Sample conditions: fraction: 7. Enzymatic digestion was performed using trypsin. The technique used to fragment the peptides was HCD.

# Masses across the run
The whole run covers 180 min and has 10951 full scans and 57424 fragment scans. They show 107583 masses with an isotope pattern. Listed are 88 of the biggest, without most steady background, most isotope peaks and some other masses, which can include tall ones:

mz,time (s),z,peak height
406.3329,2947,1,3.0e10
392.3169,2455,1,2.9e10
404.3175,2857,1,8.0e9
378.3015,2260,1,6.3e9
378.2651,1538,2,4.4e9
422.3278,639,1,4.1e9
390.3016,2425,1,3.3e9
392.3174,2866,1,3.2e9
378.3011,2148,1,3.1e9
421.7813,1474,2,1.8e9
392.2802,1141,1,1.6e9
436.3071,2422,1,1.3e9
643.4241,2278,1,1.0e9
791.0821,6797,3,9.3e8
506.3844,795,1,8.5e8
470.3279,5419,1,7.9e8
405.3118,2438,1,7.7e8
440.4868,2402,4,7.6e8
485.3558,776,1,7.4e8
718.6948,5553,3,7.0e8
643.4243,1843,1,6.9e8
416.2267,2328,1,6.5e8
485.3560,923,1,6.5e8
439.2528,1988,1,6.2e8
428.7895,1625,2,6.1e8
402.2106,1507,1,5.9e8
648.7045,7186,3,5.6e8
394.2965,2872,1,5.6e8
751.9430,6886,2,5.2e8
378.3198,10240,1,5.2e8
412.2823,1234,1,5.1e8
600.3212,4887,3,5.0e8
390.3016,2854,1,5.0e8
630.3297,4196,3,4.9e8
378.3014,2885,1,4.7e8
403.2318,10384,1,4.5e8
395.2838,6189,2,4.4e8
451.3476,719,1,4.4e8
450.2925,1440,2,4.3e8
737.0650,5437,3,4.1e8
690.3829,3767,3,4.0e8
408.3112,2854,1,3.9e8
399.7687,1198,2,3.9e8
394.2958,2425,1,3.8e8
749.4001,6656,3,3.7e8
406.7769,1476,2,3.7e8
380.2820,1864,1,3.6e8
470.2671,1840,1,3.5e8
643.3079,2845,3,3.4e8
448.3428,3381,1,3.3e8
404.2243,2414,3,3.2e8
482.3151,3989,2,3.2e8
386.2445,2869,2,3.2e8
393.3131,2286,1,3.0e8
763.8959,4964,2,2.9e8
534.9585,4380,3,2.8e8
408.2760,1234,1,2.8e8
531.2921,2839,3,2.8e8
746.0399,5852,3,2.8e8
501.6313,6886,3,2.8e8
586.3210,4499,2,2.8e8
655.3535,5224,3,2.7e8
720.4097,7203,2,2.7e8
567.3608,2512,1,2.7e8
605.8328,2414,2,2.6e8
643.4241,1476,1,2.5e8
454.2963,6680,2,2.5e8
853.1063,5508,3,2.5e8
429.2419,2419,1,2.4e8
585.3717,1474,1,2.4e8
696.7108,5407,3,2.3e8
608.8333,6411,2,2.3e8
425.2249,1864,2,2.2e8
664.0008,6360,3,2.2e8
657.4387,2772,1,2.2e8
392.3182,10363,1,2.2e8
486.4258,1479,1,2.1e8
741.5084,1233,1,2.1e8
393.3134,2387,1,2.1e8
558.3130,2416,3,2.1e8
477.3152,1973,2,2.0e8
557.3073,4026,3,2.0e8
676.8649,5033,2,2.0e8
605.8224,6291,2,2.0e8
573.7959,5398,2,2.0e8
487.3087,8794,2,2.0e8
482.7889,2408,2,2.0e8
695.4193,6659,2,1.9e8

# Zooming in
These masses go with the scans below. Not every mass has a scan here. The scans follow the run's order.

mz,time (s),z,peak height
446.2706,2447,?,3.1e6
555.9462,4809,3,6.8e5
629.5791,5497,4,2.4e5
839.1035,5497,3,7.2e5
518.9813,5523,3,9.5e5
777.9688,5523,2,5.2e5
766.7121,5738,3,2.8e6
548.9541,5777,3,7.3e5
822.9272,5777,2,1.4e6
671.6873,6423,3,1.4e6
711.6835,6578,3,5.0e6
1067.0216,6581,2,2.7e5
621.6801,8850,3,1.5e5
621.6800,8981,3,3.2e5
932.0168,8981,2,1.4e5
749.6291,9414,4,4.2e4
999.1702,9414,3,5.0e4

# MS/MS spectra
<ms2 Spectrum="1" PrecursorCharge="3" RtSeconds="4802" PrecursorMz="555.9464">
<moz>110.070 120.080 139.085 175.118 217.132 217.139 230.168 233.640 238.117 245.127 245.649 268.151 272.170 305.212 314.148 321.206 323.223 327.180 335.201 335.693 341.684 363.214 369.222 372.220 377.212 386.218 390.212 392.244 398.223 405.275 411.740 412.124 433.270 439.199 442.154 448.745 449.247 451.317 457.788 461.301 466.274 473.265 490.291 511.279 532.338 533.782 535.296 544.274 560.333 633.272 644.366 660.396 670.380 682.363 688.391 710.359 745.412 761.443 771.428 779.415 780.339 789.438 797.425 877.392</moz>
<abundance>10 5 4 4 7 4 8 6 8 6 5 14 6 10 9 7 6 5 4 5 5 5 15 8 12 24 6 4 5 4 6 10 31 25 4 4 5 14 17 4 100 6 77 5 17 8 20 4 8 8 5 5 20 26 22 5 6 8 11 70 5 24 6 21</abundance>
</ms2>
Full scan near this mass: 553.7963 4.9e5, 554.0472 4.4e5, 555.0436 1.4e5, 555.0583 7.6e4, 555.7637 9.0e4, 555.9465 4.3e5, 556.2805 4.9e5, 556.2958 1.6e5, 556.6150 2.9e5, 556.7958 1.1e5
ID: [TMTpro]-QGPTTPFS[Phospho]PPPR
Certainty: 0.99
Interpreted peaks: imm(F) = 120.080, y1 = 175.118, internal PF-CO = 217.132, y4 2+ = 233.640, internal PF = 245.127, y5-H3PO4 2+ = 268.151, y2 = 272.170, cleaved tag = 305.212, y6-H3PO4 2+ = 341.684, y3 = 369.222, y7-H3PO4 2+ = 390.212, a1 = 405.275, internal PFS[Phospho] = 412.124, b1 = 433.270, y7 2+ = 439.199, y4-NH3 = 449.247, y4 = 466.274, b2-NH3 = 473.265, b2 = 490.291, y5-H3PO4 = 535.296, internal PTTPF = 544.274, y5 = 633.272, a4 = 660.396, b4-H2O = 670.380, y6-H3PO4 = 682.363, b4 = 688.391, a5 = 761.443, b5-H2O = 771.428, y7-H3PO4 = 779.415, y6 = 780.339, b5 = 789.438, y7 = 877.392

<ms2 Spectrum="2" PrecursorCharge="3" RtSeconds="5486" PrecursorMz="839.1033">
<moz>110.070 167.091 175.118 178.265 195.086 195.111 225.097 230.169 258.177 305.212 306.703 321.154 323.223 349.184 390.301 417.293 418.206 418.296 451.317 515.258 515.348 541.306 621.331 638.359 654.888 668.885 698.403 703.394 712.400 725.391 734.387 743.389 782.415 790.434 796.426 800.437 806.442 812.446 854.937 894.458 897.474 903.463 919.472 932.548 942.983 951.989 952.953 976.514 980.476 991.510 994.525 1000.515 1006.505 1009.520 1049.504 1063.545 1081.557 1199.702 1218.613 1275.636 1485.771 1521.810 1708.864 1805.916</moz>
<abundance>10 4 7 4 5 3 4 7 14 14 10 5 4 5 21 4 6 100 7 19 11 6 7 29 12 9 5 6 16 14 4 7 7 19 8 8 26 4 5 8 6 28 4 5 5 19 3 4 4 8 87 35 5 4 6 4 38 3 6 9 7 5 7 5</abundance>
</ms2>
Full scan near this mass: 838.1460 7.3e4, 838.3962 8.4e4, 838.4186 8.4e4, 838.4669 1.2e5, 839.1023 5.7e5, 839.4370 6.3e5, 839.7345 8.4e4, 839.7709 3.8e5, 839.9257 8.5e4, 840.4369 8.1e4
ID: [TMTpro]-LPPPPGS[Phospho]PLGHSPTASPPPTAR
Certainty: 0.95
Interpreted peaks: imm(H) = 110.070, internal GH-CO = 167.091, y1 = 175.118, internal GH = 195.086, internal PP = 195.111, internal HS = 225.097, cleaved tag = 305.212, internal PPPG = 349.184, a1 = 390.301, b1 = 418.296, b2 = 515.348, y5 = 541.306, y6-NH3 = 621.331, y6 = 638.359, b11-H3PO4 2+ = 668.885, b12-H3PO4 2+ = 712.400, y7 = 725.391, y15-H2O 2+ = 734.387, y15 2+ = 743.389, y8 = 796.426, precursor-H3PO4 3+ = 806.442, y18-H3PO4 2+ = 854.937, y9 = 897.474, y19-H3PO4 2+ = 903.463, b7-H3PO4 = 932.548, y20-H3PO4 2+ = 951.989, y10-H2O = 976.514, y10 = 994.525, y21-H3PO4 2+ = 1000.515, y21 2+ = 1049.504, y11-H2O = 1063.545, y11 = 1081.557, b10-H3PO4 = 1199.702, y12 = 1218.613, y13 = 1275.636, y15 = 1485.771, y18-H3PO4 = 1708.864, y19-H3PO4 = 1805.916

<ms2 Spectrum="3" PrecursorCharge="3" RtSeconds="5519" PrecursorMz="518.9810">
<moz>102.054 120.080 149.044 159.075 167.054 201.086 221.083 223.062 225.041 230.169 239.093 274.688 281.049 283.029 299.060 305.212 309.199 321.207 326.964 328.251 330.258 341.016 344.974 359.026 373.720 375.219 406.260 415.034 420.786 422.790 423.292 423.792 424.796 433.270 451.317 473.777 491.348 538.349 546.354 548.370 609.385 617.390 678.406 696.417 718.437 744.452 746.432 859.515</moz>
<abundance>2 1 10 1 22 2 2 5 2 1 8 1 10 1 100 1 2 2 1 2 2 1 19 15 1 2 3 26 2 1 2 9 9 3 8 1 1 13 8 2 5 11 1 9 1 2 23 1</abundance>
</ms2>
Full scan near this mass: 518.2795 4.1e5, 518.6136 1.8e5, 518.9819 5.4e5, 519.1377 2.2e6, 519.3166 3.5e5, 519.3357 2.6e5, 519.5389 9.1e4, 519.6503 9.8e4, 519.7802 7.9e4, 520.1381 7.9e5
ID: [TMTpro]-GALAEISASK[TMTpro]
Certainty: 0.99
Interpreted peaks: imm(E) = 102.054, cleaved tag = 305.212, b2 = 433.270, y1 = 451.317, y2 = 538.349, b3 = 546.354, y3 = 609.385, b4 = 617.390, y4-H2O = 678.406, y4 = 696.417, a5 = 718.437, b5 = 746.432, b6 = 859.515

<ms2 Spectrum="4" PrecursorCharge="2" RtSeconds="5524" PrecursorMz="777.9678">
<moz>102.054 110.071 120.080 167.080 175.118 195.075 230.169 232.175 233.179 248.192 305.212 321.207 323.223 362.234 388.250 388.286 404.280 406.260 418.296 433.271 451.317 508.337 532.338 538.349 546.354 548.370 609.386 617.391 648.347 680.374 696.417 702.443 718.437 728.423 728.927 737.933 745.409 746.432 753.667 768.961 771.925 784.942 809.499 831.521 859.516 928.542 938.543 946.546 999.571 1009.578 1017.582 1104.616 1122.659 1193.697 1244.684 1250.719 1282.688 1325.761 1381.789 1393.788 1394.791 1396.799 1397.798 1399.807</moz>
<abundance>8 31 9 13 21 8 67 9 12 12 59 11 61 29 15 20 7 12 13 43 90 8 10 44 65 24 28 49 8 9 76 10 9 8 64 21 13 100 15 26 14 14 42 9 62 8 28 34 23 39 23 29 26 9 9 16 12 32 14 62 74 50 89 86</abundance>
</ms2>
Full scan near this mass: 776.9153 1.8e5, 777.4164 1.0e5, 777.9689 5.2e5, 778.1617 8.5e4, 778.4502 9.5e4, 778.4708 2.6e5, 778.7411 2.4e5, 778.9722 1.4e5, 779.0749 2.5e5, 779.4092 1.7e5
Same neutral mass as scan 3, in a different charge state and at about the same time. The peaks in common include that scan's b3, b4, b5, b6, y1, y2, y3 and y4.
ID: [TMTpro]-GALAEISASK[TMTpro]
Certainty: 0.99
Interpreted peaks: imm(E) = 102.054, cleaved tag = 305.212, b1 = 362.234, b2 = 433.271, y1 = 451.317, y2 = 538.349, b3 = 546.354, y3 = 609.386, b4 = 617.391, y4 = 696.417, a5 = 718.437, b5-H2O = 728.423, b5 = 746.432, precursor-H2O 2+ = 768.961, y5 = 809.499, a6 = 831.521, b6 = 859.516, b7-H2O = 928.542, y6 = 938.543, b7 = 946.546, b8-H2O = 999.571, y7 = 1009.578, b8 = 1017.582, b9 = 1104.616, y8 = 1122.659, y9 = 1193.697

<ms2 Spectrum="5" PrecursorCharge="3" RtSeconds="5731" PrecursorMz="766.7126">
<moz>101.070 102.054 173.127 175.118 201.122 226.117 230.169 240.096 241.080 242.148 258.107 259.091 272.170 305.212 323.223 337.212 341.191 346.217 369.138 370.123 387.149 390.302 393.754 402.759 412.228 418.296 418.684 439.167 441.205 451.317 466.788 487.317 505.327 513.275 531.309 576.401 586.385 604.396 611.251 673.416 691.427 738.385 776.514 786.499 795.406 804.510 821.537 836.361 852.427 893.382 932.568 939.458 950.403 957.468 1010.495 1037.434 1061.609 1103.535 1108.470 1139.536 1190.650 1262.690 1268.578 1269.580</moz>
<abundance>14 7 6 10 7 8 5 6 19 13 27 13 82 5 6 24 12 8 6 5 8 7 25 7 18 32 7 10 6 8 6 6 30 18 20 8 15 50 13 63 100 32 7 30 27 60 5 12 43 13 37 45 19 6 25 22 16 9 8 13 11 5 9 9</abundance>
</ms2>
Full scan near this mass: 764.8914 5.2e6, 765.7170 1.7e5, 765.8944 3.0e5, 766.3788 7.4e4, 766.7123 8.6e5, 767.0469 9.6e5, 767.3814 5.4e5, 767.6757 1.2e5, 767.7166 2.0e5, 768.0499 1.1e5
ID: [TMTpro]-ISVSLQEEASGGPQTAS[Phospho]PR
Certainty: 0.99
Interpreted peaks: imm(Q) = 101.070, imm(E) = 102.054, internal SL-CO = 173.127, y1 = 175.118, internal SL = 201.122, internal PQ = 226.117, internal QE-H2O = 240.096, internal EE-H2O = 241.080, internal LQ = 242.148, internal QE = 258.107, internal EE = 259.091, y2 = 272.170, cleaved tag = 305.212, y3-H3PO4 = 341.191, internal QEE-H2O = 369.138, internal QEE = 387.149, a1 = 390.302, y4-H3PO4 = 412.228, b1 = 418.296, y7 2+ = 418.684, y3 = 439.167, b2-H2O = 487.317, b2 = 505.327, y5-H3PO4 = 513.275, a3 = 576.401, b3-H2O = 586.385, b3 = 604.396, y5 = 611.251, b4-H2O = 673.416, b4 = 691.427, y7-H3PO4 = 738.385, a5 = 776.514, b5-H2O = 786.499, y8-H3PO4 = 795.406, b5 = 804.510, y7 = 836.361, y9-H3PO4 = 852.427, y8 = 893.382, b6 = 932.568, y10-H3PO4 = 939.458, y9 = 950.403, y11-H3PO4 = 1010.495, y10 = 1037.434, b7 = 1061.609, y11 = 1108.470, y12-H3PO4 = 1139.536, b8 = 1190.650, y13-H3PO4 = 1268.578, y13-H3PO4 M+1 = 1269.580

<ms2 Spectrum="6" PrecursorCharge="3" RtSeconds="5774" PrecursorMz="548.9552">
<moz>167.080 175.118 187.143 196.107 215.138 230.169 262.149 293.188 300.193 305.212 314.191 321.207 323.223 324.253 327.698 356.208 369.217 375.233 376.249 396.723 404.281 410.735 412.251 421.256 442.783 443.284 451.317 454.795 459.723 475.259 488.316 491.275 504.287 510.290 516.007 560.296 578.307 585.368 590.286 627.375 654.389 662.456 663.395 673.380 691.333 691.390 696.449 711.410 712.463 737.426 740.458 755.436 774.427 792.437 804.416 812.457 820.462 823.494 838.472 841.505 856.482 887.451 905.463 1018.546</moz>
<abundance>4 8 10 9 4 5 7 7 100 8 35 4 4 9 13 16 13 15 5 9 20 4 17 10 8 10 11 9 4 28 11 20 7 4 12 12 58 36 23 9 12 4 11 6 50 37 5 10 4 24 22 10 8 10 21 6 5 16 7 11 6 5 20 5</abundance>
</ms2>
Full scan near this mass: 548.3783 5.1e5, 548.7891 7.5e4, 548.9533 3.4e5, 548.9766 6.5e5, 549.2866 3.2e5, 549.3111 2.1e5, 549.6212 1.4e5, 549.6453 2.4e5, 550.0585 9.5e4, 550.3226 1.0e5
ID: [TMTpro]-ADSLTTS[Phospho]PILSR
Certainty: 0.99
Interpreted peaks: y1 = 175.118, y2 = 262.149, y5 2+ = 293.188, cleaved tag = 305.212, y6-H3PO4 2+ = 327.698, y3 = 375.233, b1 = 376.249, y4 = 488.316, b2 = 491.275, b3-H2O = 560.296, b3 = 578.307, y5 = 585.368, y6-H3PO4 = 654.389, a4 = 663.395, b4-H2O = 673.380, b4 = 691.390, y7-H3PO4 = 755.436, b5-H2O = 774.427, b5 = 792.437, y8-H3PO4 = 856.482

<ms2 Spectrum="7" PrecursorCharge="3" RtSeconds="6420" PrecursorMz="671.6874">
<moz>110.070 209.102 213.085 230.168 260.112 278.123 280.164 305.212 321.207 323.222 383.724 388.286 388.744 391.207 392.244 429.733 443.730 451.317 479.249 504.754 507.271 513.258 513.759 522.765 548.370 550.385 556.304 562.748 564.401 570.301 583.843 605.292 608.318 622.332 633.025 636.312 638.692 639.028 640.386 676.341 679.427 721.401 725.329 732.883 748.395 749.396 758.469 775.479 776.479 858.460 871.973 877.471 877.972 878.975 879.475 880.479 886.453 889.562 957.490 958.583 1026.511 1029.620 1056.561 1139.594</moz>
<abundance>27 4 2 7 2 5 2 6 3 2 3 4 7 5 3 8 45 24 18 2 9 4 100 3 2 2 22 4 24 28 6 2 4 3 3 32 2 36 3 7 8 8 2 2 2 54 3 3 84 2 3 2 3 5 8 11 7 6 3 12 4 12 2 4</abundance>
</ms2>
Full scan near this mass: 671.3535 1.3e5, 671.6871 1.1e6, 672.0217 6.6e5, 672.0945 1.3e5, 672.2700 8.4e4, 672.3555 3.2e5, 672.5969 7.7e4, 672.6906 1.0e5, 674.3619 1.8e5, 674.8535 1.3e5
ID: [TMTpro]-SDEIHAS[Phospho]LPDLK[TMTpro]
Certainty: 0.99
Interpreted peaks: imm(H) = 110.070, internal HA = 209.102, internal PD = 213.085, cleaved tag = 305.212, y4 2+ = 388.744, b1 = 392.244, b5 2+ = 443.730, y1 = 451.317, b6 2+ = 479.249, b2 = 507.271, b7-H3PO4 2+ = 513.759, b7 2+ = 562.748, y2 = 564.401, b8-H3PO4 2+ = 570.301, y8-H3PO4 2+ = 583.843, a3 = 608.318, b3 = 636.312, precursor-H3PO4 3+ = 639.028, y9-H3PO4 2+ = 640.386, b10-H3PO4 2+ = 676.341, y3 = 679.427, a4 = 721.401, b10 2+ = 725.329, b11-H3PO4 2+ = 732.883, b4 = 749.396, y4-H2O = 758.469, y4 = 776.479, a5 = 858.460, b5 = 886.453, y5 = 889.562, b6 = 957.490, y6-H3PO4 = 958.583, b7-H3PO4 = 1026.511, y7-H3PO4 = 1029.620, y6 = 1056.561, b8-H3PO4 = 1139.594

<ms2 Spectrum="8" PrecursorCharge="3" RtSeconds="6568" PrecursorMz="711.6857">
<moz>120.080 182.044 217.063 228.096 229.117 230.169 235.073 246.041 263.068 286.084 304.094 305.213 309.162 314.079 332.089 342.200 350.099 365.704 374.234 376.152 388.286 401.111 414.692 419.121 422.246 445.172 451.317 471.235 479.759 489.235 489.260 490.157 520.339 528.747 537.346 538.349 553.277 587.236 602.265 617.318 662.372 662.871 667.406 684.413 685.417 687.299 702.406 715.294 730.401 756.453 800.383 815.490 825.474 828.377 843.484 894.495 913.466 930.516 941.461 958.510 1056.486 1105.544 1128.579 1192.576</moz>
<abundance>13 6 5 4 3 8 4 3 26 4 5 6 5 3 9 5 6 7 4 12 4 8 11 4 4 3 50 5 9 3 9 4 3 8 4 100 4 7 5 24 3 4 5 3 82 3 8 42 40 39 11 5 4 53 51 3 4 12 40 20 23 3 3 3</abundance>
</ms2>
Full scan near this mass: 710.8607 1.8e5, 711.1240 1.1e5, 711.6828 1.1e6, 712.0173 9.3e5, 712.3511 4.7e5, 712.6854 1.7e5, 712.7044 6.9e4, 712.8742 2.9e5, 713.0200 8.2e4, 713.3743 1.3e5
ID: [TMTpro]-S[Phospho]DQLLDM[Oxidation]SSAFSK[TMTpro]
Certainty: 0.99
Interpreted peaks: imm(F) = 120.080, internal M[Oxidation]S-H2O = 217.063, internal LD = 229.117, internal M[Oxidation]S = 235.073, internal DM[Oxidation] = 263.068, cleaved tag = 305.213, internal DM[Oxidation]S-H2O = 332.089, internal LLD = 342.200, internal DM[Oxidation]S = 350.099, internal LDM[Oxidation] = 376.152, y5 2+ = 422.246, y1 = 451.317, internal LLDM[Oxidation] = 489.235, b2-H3PO4 = 489.260, y2-H2O = 520.339, y2 = 538.349, b2 = 587.236, b3-H3PO4 = 617.318, y3-H2O = 667.406, y3 = 685.417, a3 = 687.299, b3 = 715.294, b4-H3PO4 = 730.401, y4 = 756.453, a4 = 800.383, y5-H2O = 825.474, b4 = 828.377, y5 = 843.484, a5 = 913.466, y6 = 930.516, b5 = 941.461, b6-H3PO4 = 958.510, b6 = 1056.486, b7-H3PO4 = 1105.544, y8-CH4SO = 1128.579, y8 = 1192.576

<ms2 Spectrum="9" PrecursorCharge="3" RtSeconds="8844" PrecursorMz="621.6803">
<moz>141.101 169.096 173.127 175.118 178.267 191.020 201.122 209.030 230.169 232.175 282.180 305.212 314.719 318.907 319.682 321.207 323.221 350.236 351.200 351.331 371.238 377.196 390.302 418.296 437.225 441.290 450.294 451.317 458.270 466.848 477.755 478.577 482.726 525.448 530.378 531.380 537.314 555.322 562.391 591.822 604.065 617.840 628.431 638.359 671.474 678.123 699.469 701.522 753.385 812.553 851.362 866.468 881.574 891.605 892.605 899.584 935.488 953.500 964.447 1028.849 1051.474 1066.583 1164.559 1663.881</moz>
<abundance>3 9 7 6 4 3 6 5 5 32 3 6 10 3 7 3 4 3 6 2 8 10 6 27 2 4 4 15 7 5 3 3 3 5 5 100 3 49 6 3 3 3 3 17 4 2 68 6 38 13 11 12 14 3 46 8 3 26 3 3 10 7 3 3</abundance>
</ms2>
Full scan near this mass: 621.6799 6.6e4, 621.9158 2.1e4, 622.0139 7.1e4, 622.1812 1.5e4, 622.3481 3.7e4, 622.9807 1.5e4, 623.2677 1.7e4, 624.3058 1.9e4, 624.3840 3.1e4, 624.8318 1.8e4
ID: [TMTpro]-LIPALSLDT[Phospho]PSPVR
Certainty: 0.99
Interpreted peaks: internal PA-CO = 141.101, internal PA = 169.096, internal LS-CO = 173.127, y1 = 175.118, internal LS = 201.122, internal IPA = 282.180, cleaved tag = 305.212, y6-H3PO4 2+ = 319.682, y3 = 371.238, y7-H3PO4 2+ = 377.196, a1 = 390.302, b1 = 418.296, y4 = 458.270, y8 2+ = 482.726, b2 = 531.380, y5-H2O = 537.314, y5 = 555.322, y12-H3PO4 2+ = 617.840, b3 = 628.431, y6-H3PO4 = 638.359, a4 = 671.474, b4 = 699.469, y7-H3PO4 = 753.385, b5 = 812.553, y7 = 851.362, y8-H3PO4 = 866.468, b6-H2O = 881.574, b6 = 899.584, y9-H3PO4 = 953.500, y8 = 964.447, y9 = 1051.474, y10-H3PO4 = 1066.583, y10 = 1164.559

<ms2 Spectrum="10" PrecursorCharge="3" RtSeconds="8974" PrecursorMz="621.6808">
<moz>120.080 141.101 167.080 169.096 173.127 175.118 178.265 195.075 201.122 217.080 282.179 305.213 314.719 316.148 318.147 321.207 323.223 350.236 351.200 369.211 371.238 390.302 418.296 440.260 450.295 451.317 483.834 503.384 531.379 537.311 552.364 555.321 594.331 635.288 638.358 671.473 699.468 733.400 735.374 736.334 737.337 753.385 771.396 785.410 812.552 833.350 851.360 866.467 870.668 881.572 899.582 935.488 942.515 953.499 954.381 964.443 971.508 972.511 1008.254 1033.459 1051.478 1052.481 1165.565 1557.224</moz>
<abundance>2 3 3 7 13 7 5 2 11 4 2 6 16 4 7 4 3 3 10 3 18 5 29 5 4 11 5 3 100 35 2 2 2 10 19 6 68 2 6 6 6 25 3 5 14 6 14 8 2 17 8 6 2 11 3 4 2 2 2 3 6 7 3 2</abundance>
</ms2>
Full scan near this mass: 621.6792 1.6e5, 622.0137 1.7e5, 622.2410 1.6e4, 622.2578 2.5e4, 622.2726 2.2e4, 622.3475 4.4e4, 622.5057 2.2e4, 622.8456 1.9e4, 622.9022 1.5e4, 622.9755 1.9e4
The same precursor as scan 9, but 2 min later. A modification may sit on another residue here, which would move the fragments between the two sites. Recurring here: scan 9's b4, b5, b6, y1, y3, y7, y8 and y9.
ID: [TMTpro]-LIPALSLDTPS[Phospho]PVR
Certainty: 0.99
Interpreted peaks: internal PA-CO = 141.101, internal PA = 169.096, internal LS-CO = 173.127, y1 = 175.118, internal LS = 201.122, internal DT = 217.080, internal IPA = 282.179, cleaved tag = 305.213, internal SLD = 316.148, y5 2+ = 318.147, internal PALS = 369.211, y3 = 371.238, a1 = 390.302, b1 = 418.296, y4-H3PO4 = 440.260, a2 = 503.384, b2 = 531.379, y5-H3PO4 = 537.311, y5 = 635.288, y6-H3PO4 = 638.358, a4 = 671.473, b4 = 699.468, y6 = 736.334, y7-H3PO4 = 753.385, b5 = 812.552, y7-H2O = 833.350, y7 = 851.360, y8-H3PO4 = 866.467, b6-H2O = 881.572, b6 = 899.582, y9-H3PO4 = 953.499, y8 = 964.443, y9-H2O = 1033.459, y9 = 1051.478, y9 M+1 = 1052.481

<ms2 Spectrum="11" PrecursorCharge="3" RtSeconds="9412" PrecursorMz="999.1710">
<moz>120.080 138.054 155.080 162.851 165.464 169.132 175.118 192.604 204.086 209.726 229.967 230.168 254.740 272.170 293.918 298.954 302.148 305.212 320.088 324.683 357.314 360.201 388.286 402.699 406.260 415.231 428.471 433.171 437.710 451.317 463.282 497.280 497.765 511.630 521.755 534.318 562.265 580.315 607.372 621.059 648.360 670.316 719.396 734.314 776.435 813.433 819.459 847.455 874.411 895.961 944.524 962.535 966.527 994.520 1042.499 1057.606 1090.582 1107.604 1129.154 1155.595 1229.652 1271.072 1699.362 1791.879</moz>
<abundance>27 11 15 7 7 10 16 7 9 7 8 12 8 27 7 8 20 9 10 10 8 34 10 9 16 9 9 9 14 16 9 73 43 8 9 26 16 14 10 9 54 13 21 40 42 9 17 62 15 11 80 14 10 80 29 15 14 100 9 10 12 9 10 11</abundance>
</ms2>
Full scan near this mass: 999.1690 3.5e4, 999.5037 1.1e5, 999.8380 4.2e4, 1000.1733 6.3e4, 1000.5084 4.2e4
ID: [TMTpro]-TGANAQFLPGFLM[Oxidation]GDLPAPVT[Phospho]PQPR
Certainty: 0.99
Interpreted peaks: imm(F) = 120.080, internal PG = 155.080, y1 = 175.118, y2 = 272.170, internal PGF = 302.148, cleaved tag = 305.212, internal M[Oxidation]GD = 320.088, b1 = 406.260, internal FLPG = 415.231, internal LM[Oxidation]GD = 433.171, y7 2+ = 437.710, b2 = 463.282, y4 = 497.280, y9 2+ = 521.755, b3 = 534.318, internal PGFLM[Oxidation] = 562.265, y5-H3PO4 = 580.315, b4 = 648.360, b5 = 719.396, y7-H3PO4 = 776.435, a6 = 819.459, b6 = 847.455, y7 = 874.411, y17-H3PO4 2+ = 895.961, y9-H3PO4 = 944.524, a7 = 966.527, b7 = 994.520, y9 = 1042.499, y10-H3PO4 = 1057.606, b8-NH3 = 1090.582, b8 = 1107.604, y10 = 1155.595, y12-H3PO4 = 1229.652

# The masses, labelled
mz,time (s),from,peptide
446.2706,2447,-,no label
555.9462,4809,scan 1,[TMTpro]-QGPTTPFS[Phospho]PPPR
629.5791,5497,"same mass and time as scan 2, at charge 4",[TMTpro]-LPPPPGS[Phospho]PLGHSPTASPPPTAR
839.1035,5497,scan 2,[TMTpro]-LPPPPGS[Phospho]PLGHSPTASPPPTAR
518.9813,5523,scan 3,[TMTpro]-GALAEISASK[TMTpro]
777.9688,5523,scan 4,[TMTpro]-GALAEISASK[TMTpro]
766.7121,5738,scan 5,[TMTpro]-ISVSLQEEASGGPQTAS[Phospho]PR
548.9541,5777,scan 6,[TMTpro]-ADSLTTS[Phospho]PILSR
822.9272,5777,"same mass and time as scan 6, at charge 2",[TMTpro]-ADSLTTS[Phospho]PILSR
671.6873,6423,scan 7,[TMTpro]-SDEIHAS[Phospho]LPDLK[TMTpro]
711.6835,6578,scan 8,[TMTpro]-S[Phospho]DQLLDM[Oxidation]SSAFSK[TMTpro]
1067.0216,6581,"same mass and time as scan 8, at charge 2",[TMTpro]-S[Phospho]DQLLDM[Oxidation]SSAFSK[TMTpro]
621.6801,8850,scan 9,[TMTpro]-LIPALSLDT[Phospho]PSPVR
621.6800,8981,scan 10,[TMTpro]-LIPALSLDTPS[Phospho]PVR
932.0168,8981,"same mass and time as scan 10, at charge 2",[TMTpro]-LIPALSLDTPS[Phospho]PVR
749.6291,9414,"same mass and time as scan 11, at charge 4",[TMTpro]-TGANAQFLPGFLM[Oxidation]GDLPAPVT[Phospho]PQPR
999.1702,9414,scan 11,[TMTpro]-TGANAQFLPGFLM[Oxidation]GDLPAPVT[Phospho]PQPR